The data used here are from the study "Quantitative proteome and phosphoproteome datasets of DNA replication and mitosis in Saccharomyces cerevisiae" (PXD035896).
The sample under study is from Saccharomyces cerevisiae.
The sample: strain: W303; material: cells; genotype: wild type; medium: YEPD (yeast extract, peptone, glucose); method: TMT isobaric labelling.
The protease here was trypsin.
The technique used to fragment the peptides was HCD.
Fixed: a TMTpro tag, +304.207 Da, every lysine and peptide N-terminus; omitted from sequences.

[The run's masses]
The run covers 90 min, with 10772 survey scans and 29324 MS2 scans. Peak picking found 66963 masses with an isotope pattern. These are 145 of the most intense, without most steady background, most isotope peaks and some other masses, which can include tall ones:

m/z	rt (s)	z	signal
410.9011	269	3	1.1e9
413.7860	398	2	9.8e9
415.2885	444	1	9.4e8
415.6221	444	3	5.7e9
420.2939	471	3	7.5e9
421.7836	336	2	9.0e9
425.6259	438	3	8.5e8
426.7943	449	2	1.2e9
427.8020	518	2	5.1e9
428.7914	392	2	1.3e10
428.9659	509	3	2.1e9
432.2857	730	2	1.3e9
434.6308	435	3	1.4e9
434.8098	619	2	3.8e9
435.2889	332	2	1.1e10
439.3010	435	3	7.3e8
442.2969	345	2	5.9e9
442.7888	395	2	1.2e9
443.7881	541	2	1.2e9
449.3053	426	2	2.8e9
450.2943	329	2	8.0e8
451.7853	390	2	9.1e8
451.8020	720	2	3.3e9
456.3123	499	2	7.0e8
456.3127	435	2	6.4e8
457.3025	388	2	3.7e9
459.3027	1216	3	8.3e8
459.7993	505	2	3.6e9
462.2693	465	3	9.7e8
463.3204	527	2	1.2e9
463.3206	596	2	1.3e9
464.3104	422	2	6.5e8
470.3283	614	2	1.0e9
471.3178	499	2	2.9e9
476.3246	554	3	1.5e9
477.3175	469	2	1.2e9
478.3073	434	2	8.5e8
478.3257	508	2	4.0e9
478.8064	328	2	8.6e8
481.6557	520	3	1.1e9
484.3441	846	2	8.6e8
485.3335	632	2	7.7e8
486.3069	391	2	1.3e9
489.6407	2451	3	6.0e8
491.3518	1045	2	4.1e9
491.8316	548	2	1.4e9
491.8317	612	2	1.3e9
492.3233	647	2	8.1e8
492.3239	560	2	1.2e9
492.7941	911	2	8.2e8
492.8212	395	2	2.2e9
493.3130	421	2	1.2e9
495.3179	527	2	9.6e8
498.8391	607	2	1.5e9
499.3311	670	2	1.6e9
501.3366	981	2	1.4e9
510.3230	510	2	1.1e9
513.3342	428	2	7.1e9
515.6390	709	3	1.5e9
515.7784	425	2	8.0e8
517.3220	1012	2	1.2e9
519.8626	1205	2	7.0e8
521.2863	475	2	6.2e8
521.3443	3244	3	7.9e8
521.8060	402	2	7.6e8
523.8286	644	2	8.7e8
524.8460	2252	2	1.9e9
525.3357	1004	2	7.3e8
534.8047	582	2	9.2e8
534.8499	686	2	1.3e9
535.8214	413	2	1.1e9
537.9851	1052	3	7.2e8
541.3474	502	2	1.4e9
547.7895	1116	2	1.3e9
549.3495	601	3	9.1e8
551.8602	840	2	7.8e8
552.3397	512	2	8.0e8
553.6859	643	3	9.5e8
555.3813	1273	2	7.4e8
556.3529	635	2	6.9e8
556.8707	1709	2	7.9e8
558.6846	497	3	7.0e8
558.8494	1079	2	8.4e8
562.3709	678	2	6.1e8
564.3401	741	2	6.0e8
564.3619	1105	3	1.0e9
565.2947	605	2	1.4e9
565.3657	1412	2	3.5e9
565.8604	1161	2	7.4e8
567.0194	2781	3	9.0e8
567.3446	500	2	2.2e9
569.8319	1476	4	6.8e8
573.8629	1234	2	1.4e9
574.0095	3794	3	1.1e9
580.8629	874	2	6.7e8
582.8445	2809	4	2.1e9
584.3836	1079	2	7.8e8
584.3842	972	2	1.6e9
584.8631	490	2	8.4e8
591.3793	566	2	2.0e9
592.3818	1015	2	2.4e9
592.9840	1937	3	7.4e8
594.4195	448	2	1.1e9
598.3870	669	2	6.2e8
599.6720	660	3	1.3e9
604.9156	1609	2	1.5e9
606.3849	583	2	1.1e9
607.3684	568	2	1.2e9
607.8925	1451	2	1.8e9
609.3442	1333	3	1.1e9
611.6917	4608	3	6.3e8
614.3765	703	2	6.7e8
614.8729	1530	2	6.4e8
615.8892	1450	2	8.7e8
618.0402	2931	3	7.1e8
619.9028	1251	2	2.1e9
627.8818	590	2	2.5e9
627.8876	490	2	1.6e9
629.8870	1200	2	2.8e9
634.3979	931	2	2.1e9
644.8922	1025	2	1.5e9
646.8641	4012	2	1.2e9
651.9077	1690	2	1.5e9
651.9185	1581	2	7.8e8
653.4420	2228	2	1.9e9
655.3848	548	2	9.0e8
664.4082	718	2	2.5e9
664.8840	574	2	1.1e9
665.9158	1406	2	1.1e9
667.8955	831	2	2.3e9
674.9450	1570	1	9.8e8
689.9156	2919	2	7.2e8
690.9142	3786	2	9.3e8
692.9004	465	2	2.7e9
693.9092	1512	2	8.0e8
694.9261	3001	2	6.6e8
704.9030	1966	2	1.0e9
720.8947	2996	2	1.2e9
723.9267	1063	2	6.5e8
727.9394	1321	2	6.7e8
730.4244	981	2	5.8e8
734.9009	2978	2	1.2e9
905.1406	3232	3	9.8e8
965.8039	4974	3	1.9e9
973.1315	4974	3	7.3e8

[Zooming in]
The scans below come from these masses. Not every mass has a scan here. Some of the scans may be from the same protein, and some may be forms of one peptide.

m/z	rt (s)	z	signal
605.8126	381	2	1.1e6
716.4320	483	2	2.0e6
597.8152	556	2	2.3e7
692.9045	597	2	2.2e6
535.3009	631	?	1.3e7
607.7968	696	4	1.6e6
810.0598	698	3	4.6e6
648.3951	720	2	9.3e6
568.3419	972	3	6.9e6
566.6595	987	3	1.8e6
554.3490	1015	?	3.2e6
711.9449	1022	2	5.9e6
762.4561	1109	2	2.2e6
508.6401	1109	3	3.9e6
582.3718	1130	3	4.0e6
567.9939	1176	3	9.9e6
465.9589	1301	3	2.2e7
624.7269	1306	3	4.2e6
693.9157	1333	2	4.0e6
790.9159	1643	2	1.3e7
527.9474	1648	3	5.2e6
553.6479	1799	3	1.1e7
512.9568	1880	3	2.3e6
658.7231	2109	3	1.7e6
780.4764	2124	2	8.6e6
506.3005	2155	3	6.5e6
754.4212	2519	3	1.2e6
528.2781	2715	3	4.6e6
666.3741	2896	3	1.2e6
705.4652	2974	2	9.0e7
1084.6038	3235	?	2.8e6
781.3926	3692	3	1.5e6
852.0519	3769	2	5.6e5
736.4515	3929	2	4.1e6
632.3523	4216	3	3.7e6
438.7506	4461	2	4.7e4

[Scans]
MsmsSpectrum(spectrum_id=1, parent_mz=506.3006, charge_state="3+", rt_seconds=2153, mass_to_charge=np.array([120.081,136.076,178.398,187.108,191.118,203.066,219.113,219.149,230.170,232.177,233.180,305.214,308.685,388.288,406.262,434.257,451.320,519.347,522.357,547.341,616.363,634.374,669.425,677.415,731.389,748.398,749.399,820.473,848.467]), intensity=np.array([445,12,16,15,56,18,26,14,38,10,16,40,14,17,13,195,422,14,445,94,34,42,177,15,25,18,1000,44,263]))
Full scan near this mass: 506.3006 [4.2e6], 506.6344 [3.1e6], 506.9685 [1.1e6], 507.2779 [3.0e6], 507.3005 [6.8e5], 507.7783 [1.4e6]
Putative IDs:
1. EISDVFAK, probability 0.99
Matched peaks: {"451.320": "y1", "522.357": "y2", "669.425": "y3", "434.257": "b1", "547.341": "b2", "634.374": "b3", "749.399": "b4", "848.467": "b5", "616.363": "b3-H2O", "731.389": "b4-H2O", "406.262": "a1", "519.347": "a2", "820.473": "a5", "191.118": "int(FA-CO)", "203.066": "int(SD)", "219.113": "int(FA)", "120.081": "imm. F", "305.214": "tag ion"}

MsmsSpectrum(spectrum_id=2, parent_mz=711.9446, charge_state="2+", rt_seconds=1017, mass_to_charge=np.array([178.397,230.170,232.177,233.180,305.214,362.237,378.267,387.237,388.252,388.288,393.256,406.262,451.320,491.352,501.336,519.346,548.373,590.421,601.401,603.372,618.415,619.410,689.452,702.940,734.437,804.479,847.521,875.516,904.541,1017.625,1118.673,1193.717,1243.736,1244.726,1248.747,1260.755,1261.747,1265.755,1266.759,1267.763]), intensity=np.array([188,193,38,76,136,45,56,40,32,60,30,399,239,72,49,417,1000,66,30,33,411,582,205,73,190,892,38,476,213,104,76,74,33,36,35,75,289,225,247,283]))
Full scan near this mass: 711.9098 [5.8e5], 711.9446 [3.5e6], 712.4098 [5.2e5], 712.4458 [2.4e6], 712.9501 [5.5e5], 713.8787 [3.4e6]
Putative IDs:
1. TIVADAPK, probability 0.99
Matched peaks: {"451.320": "y1", "548.373": "y2", "619.410": "y3", "734.437": "y4", "904.541": "y6", "1017.625": "y7", "406.262": "b1", "519.346": "b2", "618.415": "b3", "689.452": "b4", "804.479": "b5", "875.516": "b6", "601.401": "y3-H2O", "501.336": "b2-H2O", "378.267": "a1", "491.352": "a2", "590.421": "a3", "847.521": "a6", "702.940": "prec-H2O++", "305.214": "tag ion"}

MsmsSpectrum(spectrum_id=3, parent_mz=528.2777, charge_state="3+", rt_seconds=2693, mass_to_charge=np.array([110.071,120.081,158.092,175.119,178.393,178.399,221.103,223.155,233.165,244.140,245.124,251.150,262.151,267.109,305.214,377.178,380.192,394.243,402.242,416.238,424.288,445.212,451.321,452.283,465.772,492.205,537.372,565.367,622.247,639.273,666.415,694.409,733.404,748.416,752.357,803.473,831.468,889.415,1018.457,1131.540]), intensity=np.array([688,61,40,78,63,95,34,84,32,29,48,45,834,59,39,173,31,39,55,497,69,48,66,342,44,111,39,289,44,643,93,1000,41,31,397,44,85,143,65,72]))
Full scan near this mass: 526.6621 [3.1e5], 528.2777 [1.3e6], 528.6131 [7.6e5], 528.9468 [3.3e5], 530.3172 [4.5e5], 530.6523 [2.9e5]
Putative IDs:
1. FIEHIFDDSR, probability 0.99
Matched peaks: {"175.119": "y1", "262.151": "y2", "377.178": "y3", "492.205": "y4", "639.273": "y5", "752.357": "y6", "889.415": "y7", "445.212": "y7++", "1018.457": "y8", "1131.540": "y9", "452.283": "b1", "565.367": "b2", "694.409": "b3", "831.468": "b4", "416.238": "b4++", "158.092": "y1-NH3", "244.140": "y2-H2O", "245.124": "y2-NH3", "622.247": "y5-NH3", "424.288": "a1", "537.372": "a2", "666.415": "a3", "803.473": "a4", "223.155": "int(HI-CO)", "251.150": "int(HI)", "267.109": "int(EH)", "380.192": "int(IEH)", "110.071": "imm. H", "120.081": "imm. F", "305.214": "tag ion"}

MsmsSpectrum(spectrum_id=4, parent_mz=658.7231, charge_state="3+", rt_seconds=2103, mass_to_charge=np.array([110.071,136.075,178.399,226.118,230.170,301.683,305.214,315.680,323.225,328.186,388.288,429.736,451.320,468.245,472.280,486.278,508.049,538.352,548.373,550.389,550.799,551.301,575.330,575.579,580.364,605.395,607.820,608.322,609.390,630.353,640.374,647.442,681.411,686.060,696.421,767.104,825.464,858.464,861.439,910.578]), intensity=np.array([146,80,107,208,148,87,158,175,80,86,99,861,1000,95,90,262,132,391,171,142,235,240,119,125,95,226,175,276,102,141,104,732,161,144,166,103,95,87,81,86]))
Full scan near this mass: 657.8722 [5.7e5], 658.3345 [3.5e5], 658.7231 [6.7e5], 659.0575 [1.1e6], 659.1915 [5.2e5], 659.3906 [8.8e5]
Putative IDs:
1. STHLDLENIPVK, probability 0.99
Matched peaks: {"451.320": "y1", "550.389": "y2", "647.442": "y3", "630.353": "b3", "315.680": "b3++", "858.464": "b5", "429.736": "b5++", "486.278": "b6++", "550.799": "b7++", "607.820": "b8++", "110.071": "imm. H", "305.214": "tag ion", "551.301": "b7++ isotope"}

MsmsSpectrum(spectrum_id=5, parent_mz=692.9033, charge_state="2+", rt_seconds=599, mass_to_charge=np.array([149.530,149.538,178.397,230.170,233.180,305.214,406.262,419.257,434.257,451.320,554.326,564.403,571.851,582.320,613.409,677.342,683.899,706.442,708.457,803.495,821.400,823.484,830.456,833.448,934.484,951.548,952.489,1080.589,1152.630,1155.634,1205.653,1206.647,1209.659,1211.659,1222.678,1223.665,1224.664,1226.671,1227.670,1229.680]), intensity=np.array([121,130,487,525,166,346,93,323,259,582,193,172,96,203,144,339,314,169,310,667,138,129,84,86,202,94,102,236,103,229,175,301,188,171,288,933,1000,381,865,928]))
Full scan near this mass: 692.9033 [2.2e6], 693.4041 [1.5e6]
Putative IDs:
1. NYPPGTK, probability 0.80
Matched peaks: {"451.320": "y1", "706.442": "y4", "803.495": "y5", "419.257": "b1", "582.320": "b2", "833.448": "b5", "554.326": "a2", "683.899": "prec-H2O++", "305.214": "tag ion"}
Probably co-isolated: EQDGSLK [z=2] - y2 564.403, b3 677.342, y4 708.457, b5 821.400, y5 823.484, b6 934.484, y6 951.548

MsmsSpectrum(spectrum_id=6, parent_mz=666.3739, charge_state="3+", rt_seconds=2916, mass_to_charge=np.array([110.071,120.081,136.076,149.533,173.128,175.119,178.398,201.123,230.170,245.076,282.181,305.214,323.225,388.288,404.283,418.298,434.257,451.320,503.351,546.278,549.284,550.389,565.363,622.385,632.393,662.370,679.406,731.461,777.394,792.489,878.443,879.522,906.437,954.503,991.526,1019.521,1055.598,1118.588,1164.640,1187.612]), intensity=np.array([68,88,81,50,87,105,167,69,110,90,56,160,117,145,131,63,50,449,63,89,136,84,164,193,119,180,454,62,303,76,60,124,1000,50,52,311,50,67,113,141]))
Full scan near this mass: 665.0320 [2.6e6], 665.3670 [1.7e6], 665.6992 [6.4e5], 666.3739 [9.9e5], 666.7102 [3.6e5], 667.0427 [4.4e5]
Putative IDs:
1. EDIDELVSLGGNK, probability 0.99
Matched peaks: {"451.320": "y1", "565.363": "y2", "622.385": "y3", "679.406": "y4", "792.489": "y5", "879.522": "y6", "434.257": "b1", "549.284": "b2", "662.370": "b3", "777.394": "b4", "906.437": "b5", "1019.521": "b6", "1118.588": "b7", "1187.612": "b8-H2O", "878.443": "a5", "991.526": "a6", "173.128": "int(SL-CO)", "201.123": "int(SL)", "245.076": "int(DE)", "305.214": "tag ion"}

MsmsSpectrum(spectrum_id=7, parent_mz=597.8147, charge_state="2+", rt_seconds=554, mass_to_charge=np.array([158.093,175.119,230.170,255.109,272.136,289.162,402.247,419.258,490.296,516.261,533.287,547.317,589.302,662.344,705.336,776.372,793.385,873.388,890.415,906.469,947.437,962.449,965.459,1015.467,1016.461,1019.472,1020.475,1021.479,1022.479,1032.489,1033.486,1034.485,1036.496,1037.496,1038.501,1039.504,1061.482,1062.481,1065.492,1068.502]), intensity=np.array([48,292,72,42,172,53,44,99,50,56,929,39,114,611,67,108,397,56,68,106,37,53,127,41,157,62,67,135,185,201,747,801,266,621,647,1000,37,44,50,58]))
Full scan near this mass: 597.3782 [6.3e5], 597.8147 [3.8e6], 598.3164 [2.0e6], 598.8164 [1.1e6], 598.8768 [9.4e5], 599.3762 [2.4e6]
Putative IDs:
1. NAGDMINR, probability 0.99
Matched peaks: {"175.119": "y1", "289.162": "y2", "402.247": "y3", "533.287": "y4", "705.336": "y6", "776.372": "y7", "419.258": "b1", "490.296": "b2", "547.317": "b3", "662.344": "b4", "793.385": "b5", "906.469": "b6", "158.093": "y1-NH3", "272.136": "y2-NH3", "516.261": "y4-NH3", "589.302": "prec-NH3++"}

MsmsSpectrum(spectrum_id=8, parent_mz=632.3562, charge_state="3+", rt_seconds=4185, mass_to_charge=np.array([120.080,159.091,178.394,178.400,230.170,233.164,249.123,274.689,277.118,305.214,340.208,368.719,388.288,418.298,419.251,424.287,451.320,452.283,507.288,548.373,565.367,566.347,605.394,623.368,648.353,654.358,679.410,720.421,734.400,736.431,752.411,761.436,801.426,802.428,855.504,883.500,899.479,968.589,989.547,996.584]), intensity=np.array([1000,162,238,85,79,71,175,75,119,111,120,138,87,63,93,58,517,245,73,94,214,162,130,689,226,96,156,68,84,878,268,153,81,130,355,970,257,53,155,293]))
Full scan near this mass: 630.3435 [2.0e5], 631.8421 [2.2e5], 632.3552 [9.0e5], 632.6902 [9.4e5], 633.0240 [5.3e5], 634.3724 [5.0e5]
Putative IDs:
1. FINGFIFEGDK, probability 0.99
Matched peaks: {"451.320": "y1", "566.347": "y2", "623.368": "y3", "752.411": "y4", "899.479": "y5", "452.283": "b1", "565.367": "b2", "679.410": "b3", "736.431": "b4", "883.500": "b5", "996.584": "b6", "734.400": "y4-H2O", "424.287": "a1", "855.504": "a5", "968.589": "a6", "249.123": "int(FE-CO)", "277.118": "int(FE)", "120.080": "imm. F", "305.214": "tag ion"}

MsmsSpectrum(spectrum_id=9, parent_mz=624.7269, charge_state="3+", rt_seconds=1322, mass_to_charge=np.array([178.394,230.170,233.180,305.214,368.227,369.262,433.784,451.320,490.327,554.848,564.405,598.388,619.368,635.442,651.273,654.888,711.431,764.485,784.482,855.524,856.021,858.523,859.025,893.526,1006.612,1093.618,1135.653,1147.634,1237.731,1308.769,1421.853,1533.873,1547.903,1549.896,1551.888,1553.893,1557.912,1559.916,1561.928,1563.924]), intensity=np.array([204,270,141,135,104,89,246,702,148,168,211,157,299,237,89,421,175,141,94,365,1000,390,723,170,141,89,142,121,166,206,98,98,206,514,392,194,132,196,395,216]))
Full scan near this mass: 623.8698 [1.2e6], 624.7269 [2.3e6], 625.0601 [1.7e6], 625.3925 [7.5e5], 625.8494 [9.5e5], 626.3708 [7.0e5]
Putative IDs:
1. KEIEEAIK, probability 0.99
Matched peaks: {"451.320": "y1", "564.405": "y2", "635.442": "y3", "764.485": "y4", "893.526": "y5", "1006.612": "y6", "1135.653": "y7", "369.262": "b1++", "433.784": "b2++", "490.327": "b3++", "554.848": "b4++", "1237.731": "b5", "619.368": "b5++", "1308.769": "b6", "654.888": "b6++", "1421.853": "b7", "711.431": "b7++", "305.214": "tag ion"}

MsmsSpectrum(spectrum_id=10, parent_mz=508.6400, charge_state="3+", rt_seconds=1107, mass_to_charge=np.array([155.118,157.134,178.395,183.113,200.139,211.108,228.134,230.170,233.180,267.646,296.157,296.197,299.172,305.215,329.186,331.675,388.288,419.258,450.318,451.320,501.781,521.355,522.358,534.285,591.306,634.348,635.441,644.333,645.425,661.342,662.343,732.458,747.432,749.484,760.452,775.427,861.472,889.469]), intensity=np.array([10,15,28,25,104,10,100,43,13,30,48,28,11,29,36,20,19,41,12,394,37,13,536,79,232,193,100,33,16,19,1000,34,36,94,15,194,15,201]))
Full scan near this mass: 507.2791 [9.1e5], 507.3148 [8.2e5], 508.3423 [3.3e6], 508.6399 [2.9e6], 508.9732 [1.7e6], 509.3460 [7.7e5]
Putative IDs:
1. NDGAINLAK, probability 0.99
Matched peaks: {"451.320": "y1", "522.358": "y2", "635.441": "y3", "749.484": "y4", "419.258": "b1", "534.285": "b2", "591.306": "b3", "662.343": "b4", "775.427": "b5", "889.469": "b6", "732.458": "y4-NH3", "644.333": "b4-H2O", "634.348": "a4", "747.432": "a5", "861.472": "a6", "200.139": "int(IN-CO)", "228.134": "int(IN)", "299.172": "int(AIN)", "305.215": "tag ion"}

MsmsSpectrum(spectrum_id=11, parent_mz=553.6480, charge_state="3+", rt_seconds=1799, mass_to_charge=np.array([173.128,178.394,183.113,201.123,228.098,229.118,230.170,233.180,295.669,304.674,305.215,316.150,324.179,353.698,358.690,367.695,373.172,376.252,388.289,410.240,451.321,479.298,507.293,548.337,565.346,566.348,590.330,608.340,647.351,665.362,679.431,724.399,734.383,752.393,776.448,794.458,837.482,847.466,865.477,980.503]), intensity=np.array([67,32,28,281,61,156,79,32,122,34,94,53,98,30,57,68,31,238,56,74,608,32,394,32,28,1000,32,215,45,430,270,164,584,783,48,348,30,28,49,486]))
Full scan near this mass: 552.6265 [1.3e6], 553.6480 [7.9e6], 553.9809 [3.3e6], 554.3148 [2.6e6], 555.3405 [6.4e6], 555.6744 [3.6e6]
Putative IDs:
1. AMTGSIDLDK, probability 0.99
Matched peaks: {"451.321": "y1", "566.348": "y2", "679.431": "y3", "794.458": "y4", "376.252": "b1", "507.293": "b2", "608.340": "b3", "665.362": "b4", "752.393": "b5", "865.477": "b6", "980.503": "b7", "548.337": "y2-H2O", "776.448": "y4-H2O", "590.330": "b3-H2O", "647.351": "b4-H2O", "734.383": "b5-H2O", "847.466": "b6-H2O", "479.298": "a2", "724.399": "a5", "837.482": "a6", "173.128": "int(SI-CO)", "183.113": "int(SI-H2O)", "201.123": "int(SI)", "229.118": "int(ID)", "316.150": "int(SID)", "373.172": "int(GSID)", "305.215": "tag ion"}

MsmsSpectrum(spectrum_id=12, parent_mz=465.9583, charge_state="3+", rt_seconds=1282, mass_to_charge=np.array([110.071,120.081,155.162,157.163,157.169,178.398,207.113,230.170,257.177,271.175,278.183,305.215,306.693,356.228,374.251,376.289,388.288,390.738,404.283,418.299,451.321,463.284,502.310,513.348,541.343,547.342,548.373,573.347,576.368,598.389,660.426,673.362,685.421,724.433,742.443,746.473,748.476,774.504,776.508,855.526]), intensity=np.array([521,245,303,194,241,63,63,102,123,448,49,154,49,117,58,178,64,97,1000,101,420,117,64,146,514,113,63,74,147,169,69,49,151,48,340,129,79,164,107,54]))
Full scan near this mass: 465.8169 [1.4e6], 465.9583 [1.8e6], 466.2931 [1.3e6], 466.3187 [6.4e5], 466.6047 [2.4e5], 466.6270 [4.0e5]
Putative IDs:
1. VHLGSFK, probability 0.99
Matched peaks: {"451.321": "y1", "598.389": "y2", "685.421": "y3", "742.443": "y4", "855.526": "y5", "404.283": "b1", "541.343": "b2", "271.175": "b2++", "356.228": "b4++", "724.433": "y4-H2O", "390.738": "b5-H2O++", "376.289": "a1", "513.348": "a2", "110.071": "imm. H", "120.081": "imm. F", "305.215": "tag ion"}

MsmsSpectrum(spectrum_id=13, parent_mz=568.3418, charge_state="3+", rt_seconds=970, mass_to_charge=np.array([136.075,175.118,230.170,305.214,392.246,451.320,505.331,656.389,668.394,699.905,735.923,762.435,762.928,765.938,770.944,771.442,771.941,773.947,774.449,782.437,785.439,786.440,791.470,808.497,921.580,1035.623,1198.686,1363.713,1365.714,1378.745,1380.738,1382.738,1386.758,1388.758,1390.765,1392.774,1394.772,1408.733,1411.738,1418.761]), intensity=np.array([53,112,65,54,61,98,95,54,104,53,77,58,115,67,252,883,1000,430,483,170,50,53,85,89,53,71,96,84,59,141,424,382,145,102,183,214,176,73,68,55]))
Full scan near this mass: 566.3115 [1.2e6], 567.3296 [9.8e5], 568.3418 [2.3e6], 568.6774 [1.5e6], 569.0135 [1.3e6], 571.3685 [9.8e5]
Putative IDs:
1. SLYNLGGSKR, probability 0.99
Matched peaks: {"175.118": "y1", "808.497": "y5", "921.580": "y6", "1035.623": "y7", "1198.686": "y8", "656.389": "y9++", "392.246": "b1", "505.331": "b2", "668.394": "b3", "782.437": "b4", "791.470": "y5-NH3", "136.075": "imm. Y", "305.214": "tag ion"}

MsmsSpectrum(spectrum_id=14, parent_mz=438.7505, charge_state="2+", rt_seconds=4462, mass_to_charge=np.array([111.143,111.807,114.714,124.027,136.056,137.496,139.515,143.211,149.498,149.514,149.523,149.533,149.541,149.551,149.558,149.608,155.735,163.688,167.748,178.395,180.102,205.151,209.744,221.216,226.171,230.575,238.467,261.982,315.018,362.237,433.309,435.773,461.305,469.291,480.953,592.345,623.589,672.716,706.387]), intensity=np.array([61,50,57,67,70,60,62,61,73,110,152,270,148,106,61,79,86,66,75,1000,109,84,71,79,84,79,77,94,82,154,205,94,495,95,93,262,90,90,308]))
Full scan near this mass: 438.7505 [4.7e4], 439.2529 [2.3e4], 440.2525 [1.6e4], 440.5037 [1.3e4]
Putative IDs: no confident match

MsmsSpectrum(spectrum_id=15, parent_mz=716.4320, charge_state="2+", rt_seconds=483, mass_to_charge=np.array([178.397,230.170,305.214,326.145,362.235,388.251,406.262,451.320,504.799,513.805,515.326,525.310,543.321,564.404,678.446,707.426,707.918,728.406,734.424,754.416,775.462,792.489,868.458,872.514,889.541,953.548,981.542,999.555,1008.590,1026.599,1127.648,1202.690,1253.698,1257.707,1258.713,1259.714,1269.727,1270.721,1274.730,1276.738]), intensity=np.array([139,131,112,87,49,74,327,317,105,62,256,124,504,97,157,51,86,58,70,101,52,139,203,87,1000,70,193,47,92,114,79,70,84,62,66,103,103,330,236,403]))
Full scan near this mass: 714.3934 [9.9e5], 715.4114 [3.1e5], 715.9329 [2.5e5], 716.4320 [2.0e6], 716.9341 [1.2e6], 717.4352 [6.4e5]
Putative IDs:
1. THPNNIK, probability 0.99
Matched peaks: {"451.320": "y1", "564.404": "y2", "678.446": "y3", "792.489": "y4", "889.541": "y5", "1026.599": "y6", "513.805": "y6++", "406.262": "b1", "543.321": "b2", "754.416": "b4", "868.458": "b5", "981.542": "b6", "775.462": "y4-NH3", "872.514": "y5-NH3", "525.310": "b2-H2O", "515.326": "a2", "953.548": "a6", "707.426": "prec-H2O++", "707.918": "prec-NH3++", "326.145": "int(PNN)", "305.214": "tag ion"}

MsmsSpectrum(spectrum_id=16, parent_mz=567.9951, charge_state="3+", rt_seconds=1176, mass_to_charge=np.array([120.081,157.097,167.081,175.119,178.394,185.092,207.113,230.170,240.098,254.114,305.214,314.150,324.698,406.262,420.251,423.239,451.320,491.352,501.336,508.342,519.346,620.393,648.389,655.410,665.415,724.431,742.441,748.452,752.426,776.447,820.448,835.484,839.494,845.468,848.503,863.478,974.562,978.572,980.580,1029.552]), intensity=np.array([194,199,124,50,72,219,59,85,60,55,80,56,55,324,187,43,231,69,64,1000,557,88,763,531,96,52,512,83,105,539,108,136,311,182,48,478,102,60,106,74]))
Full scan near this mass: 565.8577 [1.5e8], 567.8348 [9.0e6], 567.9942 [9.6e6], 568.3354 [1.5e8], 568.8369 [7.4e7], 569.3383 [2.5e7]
Putative IDs:
1. TIEQSPSFGK, probability 0.99
Matched peaks: {"451.320": "y1", "508.342": "y2", "655.410": "y3", "742.441": "y4", "839.494": "y5", "420.251": "y5++", "406.262": "b1", "519.346": "b2", "648.389": "b3", "776.447": "b4", "863.478": "b5", "724.431": "y4-H2O", "501.336": "b2-H2O", "845.468": "b5-H2O", "1029.552": "b7-H2O", "491.352": "a2", "620.393": "a3", "748.452": "a4", "835.484": "a5", "157.097": "int(SP-CO)", "167.081": "int(SP-H2O)", "185.092": "int(SP)", "120.081": "imm. F", "305.214": "tag ion"}

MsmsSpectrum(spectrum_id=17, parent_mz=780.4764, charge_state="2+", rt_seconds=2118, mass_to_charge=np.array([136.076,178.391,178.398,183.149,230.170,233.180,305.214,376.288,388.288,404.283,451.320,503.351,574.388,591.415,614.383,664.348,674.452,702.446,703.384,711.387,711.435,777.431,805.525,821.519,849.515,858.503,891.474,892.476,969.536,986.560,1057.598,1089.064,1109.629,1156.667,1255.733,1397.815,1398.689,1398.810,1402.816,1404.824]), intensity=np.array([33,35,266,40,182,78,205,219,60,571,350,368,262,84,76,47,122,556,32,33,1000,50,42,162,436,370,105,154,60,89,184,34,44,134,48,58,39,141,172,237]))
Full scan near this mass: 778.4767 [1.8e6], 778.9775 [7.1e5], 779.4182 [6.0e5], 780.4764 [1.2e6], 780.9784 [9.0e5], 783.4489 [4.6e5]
Putative IDs:
1. VVAQFPYK, probability 0.99
Matched peaks: {"451.320": "y1", "614.383": "y2", "711.435": "y3", "858.503": "y4", "986.560": "y5", "1057.598": "y6", "1156.667": "y7", "404.283": "b1", "503.351": "b2", "574.388": "b3", "702.446": "b4", "849.515": "b5", "1109.629": "b7", "969.536": "y5-NH3", "376.288": "a1", "674.452": "a4", "821.519": "a5", "136.076": "imm. Y", "305.214": "tag ion"}

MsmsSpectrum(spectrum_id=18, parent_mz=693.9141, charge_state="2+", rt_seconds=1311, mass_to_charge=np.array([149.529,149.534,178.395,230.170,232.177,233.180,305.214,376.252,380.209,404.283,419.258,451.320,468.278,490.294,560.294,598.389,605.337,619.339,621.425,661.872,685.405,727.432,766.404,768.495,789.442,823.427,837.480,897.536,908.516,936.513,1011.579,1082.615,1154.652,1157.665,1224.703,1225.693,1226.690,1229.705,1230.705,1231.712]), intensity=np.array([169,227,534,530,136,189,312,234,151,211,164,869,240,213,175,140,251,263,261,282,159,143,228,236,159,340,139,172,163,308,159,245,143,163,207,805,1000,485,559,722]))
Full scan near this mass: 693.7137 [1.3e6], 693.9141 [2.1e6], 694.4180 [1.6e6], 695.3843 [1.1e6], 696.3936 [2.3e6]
Putative IDs:
1. ANEFGIK, probability 0.99
Matched peaks: {"451.320": "y1", "621.425": "y3", "768.495": "y4", "897.536": "y5", "1011.579": "y6", "376.252": "b1", "490.294": "b2", "619.339": "b3", "766.404": "b4", "823.427": "b5", "936.513": "b6", "908.516": "a6", "685.405": "prec-NH3++", "305.214": "tag ion"}

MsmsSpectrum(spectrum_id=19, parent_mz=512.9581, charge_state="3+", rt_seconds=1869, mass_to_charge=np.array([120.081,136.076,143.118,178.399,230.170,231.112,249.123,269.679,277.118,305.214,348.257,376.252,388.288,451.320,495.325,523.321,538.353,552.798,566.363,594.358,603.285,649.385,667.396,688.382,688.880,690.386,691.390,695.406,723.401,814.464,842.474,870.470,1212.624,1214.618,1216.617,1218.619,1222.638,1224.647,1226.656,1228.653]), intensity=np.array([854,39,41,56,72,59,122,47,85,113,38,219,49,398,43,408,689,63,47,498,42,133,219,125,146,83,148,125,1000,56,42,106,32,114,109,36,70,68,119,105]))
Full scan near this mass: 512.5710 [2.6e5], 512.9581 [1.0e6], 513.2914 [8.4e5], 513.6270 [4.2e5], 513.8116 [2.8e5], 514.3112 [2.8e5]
Putative IDs:
1. AFAEFESK, probability 0.99
Matched peaks: {"451.320": "y1", "538.353": "y2", "269.679": "y2++", "667.396": "y3", "814.464": "y4", "376.252": "b1", "523.321": "b2", "594.358": "b3", "723.401": "b4", "870.470": "b5", "649.385": "y3-H2O", "348.257": "a1", "495.325": "a2", "566.363": "a3", "695.406": "a4", "842.474": "a5", "249.123": "int(EF-CO)", "277.118": "int(EF)", "120.081": "imm. F", "305.214": "tag ion"}

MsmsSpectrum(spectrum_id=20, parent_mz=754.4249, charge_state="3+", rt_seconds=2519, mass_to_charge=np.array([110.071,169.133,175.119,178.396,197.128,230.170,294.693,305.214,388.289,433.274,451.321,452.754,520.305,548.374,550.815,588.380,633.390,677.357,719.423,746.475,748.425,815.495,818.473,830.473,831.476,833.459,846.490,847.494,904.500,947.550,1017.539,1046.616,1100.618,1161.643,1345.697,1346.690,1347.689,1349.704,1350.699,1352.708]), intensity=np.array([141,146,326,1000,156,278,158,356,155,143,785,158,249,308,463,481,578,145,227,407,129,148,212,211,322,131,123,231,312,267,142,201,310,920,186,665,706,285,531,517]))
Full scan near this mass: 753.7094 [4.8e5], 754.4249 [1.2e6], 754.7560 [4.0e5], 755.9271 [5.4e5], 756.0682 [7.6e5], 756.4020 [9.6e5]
Putative IDs:
1. QSILSNVDPVANMHK, probability 0.99
Matched peaks: {"451.321": "y1", "588.380": "y2", "294.693": "y2++", "719.423": "y3", "833.459": "y4", "904.500": "y5", "452.754": "y5++", "1100.618": "y7", "550.815": "y7++", "433.274": "b1", "520.305": "b2", "633.390": "b3", "746.475": "b4", "947.550": "b6", "1046.616": "b7", "1161.643": "b8", "815.495": "b5-H2O", "748.425": "prec-H2O+++", "169.133": "int(PV-CO)", "197.128": "int(PV)", "110.071": "imm. H", "305.214": "tag ion"}

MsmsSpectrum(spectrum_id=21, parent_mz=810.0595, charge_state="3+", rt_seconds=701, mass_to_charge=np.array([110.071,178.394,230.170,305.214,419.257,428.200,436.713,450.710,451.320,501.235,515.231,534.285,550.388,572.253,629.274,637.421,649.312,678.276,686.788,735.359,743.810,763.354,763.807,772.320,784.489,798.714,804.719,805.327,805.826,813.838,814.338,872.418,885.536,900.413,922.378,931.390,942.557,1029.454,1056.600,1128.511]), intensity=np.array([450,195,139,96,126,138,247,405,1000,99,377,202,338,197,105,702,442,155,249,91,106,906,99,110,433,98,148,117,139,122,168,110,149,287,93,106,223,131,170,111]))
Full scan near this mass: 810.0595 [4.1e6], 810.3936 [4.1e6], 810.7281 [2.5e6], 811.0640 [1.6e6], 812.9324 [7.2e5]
Putative IDs:
1. NDDNHENNDNGTFSVK, probability 0.99
Matched peaks: {"451.320": "y1", "550.388": "y2", "637.421": "y3", "784.489": "y4", "885.536": "y5", "942.557": "y6", "1056.600": "y7", "419.257": "b1", "534.285": "b2", "649.312": "b3", "763.354": "b4", "900.413": "b5", "450.710": "b5++", "1029.454": "b6", "515.231": "b6++", "572.253": "b7++", "629.274": "b8++", "686.788": "b9++", "743.810": "b10++", "772.320": "b11++", "678.276": "b9-NH3++", "763.807": "b11-NH3++", "813.838": "b12-H2O++", "814.338": "b12-NH3++", "931.390": "b14-NH3++", "735.359": "a4", "872.418": "a5", "110.071": "imm. H", "305.214": "tag ion"}

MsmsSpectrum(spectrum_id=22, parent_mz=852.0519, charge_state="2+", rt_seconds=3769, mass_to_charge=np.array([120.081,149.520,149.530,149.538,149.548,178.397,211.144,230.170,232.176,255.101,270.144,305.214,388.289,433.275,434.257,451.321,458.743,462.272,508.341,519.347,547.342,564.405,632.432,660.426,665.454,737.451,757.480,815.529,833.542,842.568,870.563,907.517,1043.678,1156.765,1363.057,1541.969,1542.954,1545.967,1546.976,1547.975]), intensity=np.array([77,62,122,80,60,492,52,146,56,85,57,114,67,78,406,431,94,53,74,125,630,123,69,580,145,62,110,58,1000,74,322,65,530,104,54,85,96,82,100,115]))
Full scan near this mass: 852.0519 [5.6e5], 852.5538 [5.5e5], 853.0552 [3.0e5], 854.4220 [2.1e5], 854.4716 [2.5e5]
Putative IDs:
1. EILPIPATLK, probability 0.99
Matched peaks: {"451.321": "y1", "564.405": "y2", "665.454": "y3", "833.542": "y5", "1043.678": "y7", "1156.765": "y8", "434.257": "b1", "547.342": "b2", "660.426": "b3", "757.480": "b4", "870.563": "b5", "815.529": "y5-H2O", "519.347": "a2", "632.432": "a3", "842.568": "a5", "211.144": "int(LP)", "270.144": "int(PAT)", "305.214": "tag ion"}

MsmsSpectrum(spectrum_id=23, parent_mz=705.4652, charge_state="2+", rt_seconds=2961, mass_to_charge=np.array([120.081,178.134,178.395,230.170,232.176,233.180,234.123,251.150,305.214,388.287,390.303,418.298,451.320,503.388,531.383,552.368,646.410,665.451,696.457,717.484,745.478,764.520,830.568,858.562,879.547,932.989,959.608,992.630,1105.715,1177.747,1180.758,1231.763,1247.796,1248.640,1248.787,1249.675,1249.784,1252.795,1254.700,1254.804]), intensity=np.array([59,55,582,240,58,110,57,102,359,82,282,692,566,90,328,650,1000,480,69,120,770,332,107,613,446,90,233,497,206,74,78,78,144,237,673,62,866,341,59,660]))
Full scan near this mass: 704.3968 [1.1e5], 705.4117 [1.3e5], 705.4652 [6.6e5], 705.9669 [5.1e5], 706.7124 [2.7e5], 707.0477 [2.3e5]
Putative IDs:
1. LIDVITK, probability 0.90
2. ILDVLTK, probability 0.10
The I/L forms fit the peaks equally well.
Matched peaks for the first candidate: {"451.320": "y1", "552.368": "y2", "665.451": "y3", "764.520": "y4", "879.547": "y5", "992.630": "y6", "418.298": "b1", "531.383": "b2", "646.410": "b3", "745.478": "b4", "858.562": "b5", "959.608": "b6", "390.303": "a1", "503.388": "a2", "717.484": "a4", "830.568": "a5", "696.457": "prec-H2O++", "305.214": "tag ion"}

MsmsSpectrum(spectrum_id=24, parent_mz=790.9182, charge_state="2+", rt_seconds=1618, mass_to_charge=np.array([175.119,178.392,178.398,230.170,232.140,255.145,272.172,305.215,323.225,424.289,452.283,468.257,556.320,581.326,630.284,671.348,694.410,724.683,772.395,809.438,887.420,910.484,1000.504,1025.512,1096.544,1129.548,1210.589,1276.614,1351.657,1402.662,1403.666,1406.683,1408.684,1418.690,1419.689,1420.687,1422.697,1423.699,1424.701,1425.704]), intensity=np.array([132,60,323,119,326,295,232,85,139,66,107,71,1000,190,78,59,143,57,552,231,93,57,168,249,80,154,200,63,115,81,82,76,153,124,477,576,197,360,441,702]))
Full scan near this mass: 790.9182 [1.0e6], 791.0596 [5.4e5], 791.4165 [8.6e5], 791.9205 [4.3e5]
Putative IDs:
1. FEIDTDANVPR, probability 0.99
Matched peaks: {"175.119": "y1", "272.172": "y2", "556.320": "y5", "671.348": "y6", "772.395": "y7", "887.420": "y8", "1000.504": "y9", "1129.548": "y10", "452.283": "b1", "581.326": "b2", "694.410": "b3", "809.438": "b4", "910.484": "b5", "1025.512": "b6", "1096.544": "b7", "1210.589": "b8", "255.145": "y2-NH3", "468.257": "y4-NH3", "424.289": "a1", "305.215": "tag ion"}

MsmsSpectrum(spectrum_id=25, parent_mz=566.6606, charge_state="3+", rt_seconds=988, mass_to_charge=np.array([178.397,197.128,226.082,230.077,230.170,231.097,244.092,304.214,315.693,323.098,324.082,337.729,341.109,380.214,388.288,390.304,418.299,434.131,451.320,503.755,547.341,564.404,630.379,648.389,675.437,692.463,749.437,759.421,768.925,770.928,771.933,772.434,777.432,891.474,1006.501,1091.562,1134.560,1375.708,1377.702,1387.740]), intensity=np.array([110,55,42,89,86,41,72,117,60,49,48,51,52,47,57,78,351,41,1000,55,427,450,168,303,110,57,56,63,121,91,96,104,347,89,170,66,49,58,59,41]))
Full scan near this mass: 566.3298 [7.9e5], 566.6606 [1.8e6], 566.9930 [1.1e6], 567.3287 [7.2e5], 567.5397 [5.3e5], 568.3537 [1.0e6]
Putative IDs:
1. IETENDQLK, probability 0.90
Matched peaks: {"451.320": "y1", "564.404": "y2", "692.463": "y3", "418.299": "b1", "547.341": "b2", "648.389": "b3", "777.432": "b4", "891.474": "b5", "1006.501": "b6", "1134.560": "b7", "675.437": "y3-NH3", "630.379": "b3-H2O", "759.421": "b4-H2O", "390.304": "a1", "749.437": "a4", "226.082": "int(EN-H2O)", "230.077": "int(ND)", "231.097": "int(ET)", "244.092": "int(EN)"}

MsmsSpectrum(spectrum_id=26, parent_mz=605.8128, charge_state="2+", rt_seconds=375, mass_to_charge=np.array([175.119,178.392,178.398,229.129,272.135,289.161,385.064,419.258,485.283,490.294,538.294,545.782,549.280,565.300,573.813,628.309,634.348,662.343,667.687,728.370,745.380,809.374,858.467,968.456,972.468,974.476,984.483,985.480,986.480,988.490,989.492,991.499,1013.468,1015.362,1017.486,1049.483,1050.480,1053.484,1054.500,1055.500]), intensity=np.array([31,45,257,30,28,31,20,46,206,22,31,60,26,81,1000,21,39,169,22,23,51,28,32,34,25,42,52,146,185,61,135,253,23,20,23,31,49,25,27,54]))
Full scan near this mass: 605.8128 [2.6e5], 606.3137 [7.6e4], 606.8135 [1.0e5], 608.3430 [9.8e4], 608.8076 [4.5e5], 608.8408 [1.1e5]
Compared with scan 7, this peptide measures about 16.00 Da heavier. Recurring here: that scan's b1, b2, b4, y1 and y2. Moved by the same mass: scan 7's b5 to 809.374, y4 to 549.280.
Putative IDs:
1. NAGDM[Oxidation]INR, probability 0.90
Matched peaks: {"175.119": "y1", "289.161": "y2", "549.280": "y4", "419.258": "b1", "490.294": "b2", "662.343": "b4", "809.374": "b5", "272.135": "y2-NH3", "485.283": "y4-CH4SO", "728.370": "y7-CH4SO", "745.380": "b5-CH4SO", "858.467": "b6-CH4SO", "634.348": "a4", "573.813": "prec-CH4SO++"}

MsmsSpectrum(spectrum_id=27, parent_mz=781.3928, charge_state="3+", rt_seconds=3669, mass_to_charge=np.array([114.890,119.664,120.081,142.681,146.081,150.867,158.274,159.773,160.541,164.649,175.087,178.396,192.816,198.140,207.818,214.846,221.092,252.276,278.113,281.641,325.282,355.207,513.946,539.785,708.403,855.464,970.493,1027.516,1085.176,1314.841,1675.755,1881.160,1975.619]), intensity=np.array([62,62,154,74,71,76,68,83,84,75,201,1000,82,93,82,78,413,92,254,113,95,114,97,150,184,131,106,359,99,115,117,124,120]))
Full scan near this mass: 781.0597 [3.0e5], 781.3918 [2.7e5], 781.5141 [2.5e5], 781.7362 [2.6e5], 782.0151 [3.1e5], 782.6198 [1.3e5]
Putative IDs: unassigned

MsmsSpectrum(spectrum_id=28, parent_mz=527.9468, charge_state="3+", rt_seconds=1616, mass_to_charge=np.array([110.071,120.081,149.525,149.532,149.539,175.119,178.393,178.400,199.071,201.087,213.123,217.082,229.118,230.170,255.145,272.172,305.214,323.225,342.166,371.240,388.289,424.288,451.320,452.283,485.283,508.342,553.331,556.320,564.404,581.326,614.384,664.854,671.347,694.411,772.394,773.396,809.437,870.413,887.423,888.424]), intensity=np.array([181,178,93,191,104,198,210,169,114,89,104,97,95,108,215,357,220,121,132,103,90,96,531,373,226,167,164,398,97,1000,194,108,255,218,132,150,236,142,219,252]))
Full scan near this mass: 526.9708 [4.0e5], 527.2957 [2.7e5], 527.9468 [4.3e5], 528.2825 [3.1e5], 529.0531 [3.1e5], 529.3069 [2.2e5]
Putative IDs:
1. FEIDTDANVPR isolated at M+1, probability 0.99
Matched peaks: {"175.119": "y1", "272.172": "y2", "371.240": "y3", "485.283": "y4", "556.320": "y5", "671.347": "y6", "772.394": "y7", "887.423": "y8", "452.283": "b1", "581.326": "b2", "694.411": "b3", "809.437": "b4", "255.145": "y2-NH3", "424.288": "a1", "553.331": "a2", "199.071": "int(DT-H2O)", "217.082": "int(DT)", "229.118": "int(ID)", "120.081": "imm. F", "305.214": "tag ion", "773.396": "y7 isotope", "888.424": "y8 isotope"}

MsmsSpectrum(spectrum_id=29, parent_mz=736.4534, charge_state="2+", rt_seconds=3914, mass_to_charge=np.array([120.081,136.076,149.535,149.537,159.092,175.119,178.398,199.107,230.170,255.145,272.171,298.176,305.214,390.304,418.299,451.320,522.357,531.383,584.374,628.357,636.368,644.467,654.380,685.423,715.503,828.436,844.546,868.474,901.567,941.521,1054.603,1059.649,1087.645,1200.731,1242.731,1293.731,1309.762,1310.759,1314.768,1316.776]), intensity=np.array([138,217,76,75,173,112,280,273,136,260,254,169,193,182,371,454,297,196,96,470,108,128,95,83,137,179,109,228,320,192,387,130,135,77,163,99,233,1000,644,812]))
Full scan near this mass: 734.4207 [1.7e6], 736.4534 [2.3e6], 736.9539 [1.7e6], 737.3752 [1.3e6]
Putative IDs:
1. ILIAEGWIPR, probability 0.99
Matched peaks: {"175.119": "y1", "272.171": "y2", "628.357": "y5", "828.436": "y7", "941.521": "y8", "1054.603": "y9", "418.299": "b1", "531.383": "b2", "644.467": "b3", "715.503": "b4", "844.546": "b5", "901.567": "b6", "1087.645": "b7", "1200.731": "b8", "255.145": "y2-NH3", "390.304": "a1", "1059.649": "a7", "159.092": "imm. W", "305.214": "tag ion"}

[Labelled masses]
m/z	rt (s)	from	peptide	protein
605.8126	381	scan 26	NAGDM[Oxidation]INR	ATP3
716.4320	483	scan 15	THPNNIK	ATP3
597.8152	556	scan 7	NAGDMINR	ATP3
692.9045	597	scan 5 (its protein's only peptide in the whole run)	NYPPGTK (uncertain)	SGF29 (or a close relative), if the peptide is right (rests on one peptide)
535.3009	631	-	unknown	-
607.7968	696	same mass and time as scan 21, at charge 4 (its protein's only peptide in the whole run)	NDDNHENNDNGTFSVK	CRZ1 (rests on one peptide)
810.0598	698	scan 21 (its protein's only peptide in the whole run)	NDDNHENNDNGTFSVK	CRZ1 (rests on one peptide)
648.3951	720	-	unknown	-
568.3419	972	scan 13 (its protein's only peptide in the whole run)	SLYNLGGSKR	KRT5 of Homo sapiens (or a close relative), a contaminant (rests on one peptide)
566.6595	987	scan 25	IETENDQLK	BBC1
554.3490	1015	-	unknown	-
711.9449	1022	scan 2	TIVADAPK	BBC1
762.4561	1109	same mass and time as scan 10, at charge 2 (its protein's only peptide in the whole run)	NDGAINLAK	UTP23 (rests on one peptide)
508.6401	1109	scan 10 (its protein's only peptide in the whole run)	NDGAINLAK	UTP23 (rests on one peptide)
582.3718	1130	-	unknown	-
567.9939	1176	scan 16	TIEQSPSFGK	ATP3
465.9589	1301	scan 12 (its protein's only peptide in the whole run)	VHLGSFK	ZIM17 (rests on one peptide)
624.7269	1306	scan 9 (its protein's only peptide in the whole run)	KEIEEAIK	RVS161 (rests on one peptide)
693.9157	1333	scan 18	ANEFGIK	PHB1
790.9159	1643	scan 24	FEIDTDANVPR	ATP3
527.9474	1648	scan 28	FEIDTDANVPR isolated at M+1	ATP3
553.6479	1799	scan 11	AMTGSIDLDK	FIP1
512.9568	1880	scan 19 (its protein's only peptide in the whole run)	AFAEFESK	YPL107W (rests on one peptide)
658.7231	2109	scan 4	STHLDLENIPVK	BBC1
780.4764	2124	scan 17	VVAQFPYK	BBC1
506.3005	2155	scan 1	EISDVFAK	GND1
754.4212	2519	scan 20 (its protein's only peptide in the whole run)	QSILSNVDPVANMHK	MLF3 (rests on one peptide)
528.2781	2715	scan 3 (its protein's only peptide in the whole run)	FIEHIFDDSR	MPD2 (rests on one peptide)
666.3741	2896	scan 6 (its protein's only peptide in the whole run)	EDIDELVSLGGNK	GTS1 (rests on one peptide)
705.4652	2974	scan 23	LIDVITK	PHB1 (or a close relative)
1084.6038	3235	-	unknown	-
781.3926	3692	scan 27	unknown	-
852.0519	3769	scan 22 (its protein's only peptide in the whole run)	EILPIPATLK	MHP1 (rests on one peptide)
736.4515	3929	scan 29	ILIAEGWIPR	VPH1
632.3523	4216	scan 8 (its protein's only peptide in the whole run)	FINGFIFEGDK	VTC2 (rests on one peptide)
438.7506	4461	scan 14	unknown	-

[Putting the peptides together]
- Scans 2, 4, 17 and 25: 4 peptides of Myosin tail region-interacting protein MTI1 (BBC1, P47068). These scans cover residues 10-17, 181-192, 194-201 and 244-252 of its 1157 residues.
- Scans 7, 15, 16, 24, 26 and 28: 4 peptides of ATP synthase subunit gamma, mitochondrial (ATP3, P38077). These scans cover residues 154-160, 220-240 and 276-283 of its 311 residues.
- Scans 18 and 23: 2 peptides of Prohibitin-1 (PHB1, P40961). These scans cover residues 7-13 and 160-166 of its 287 residues. 1 of the peptides could also come from a close relative.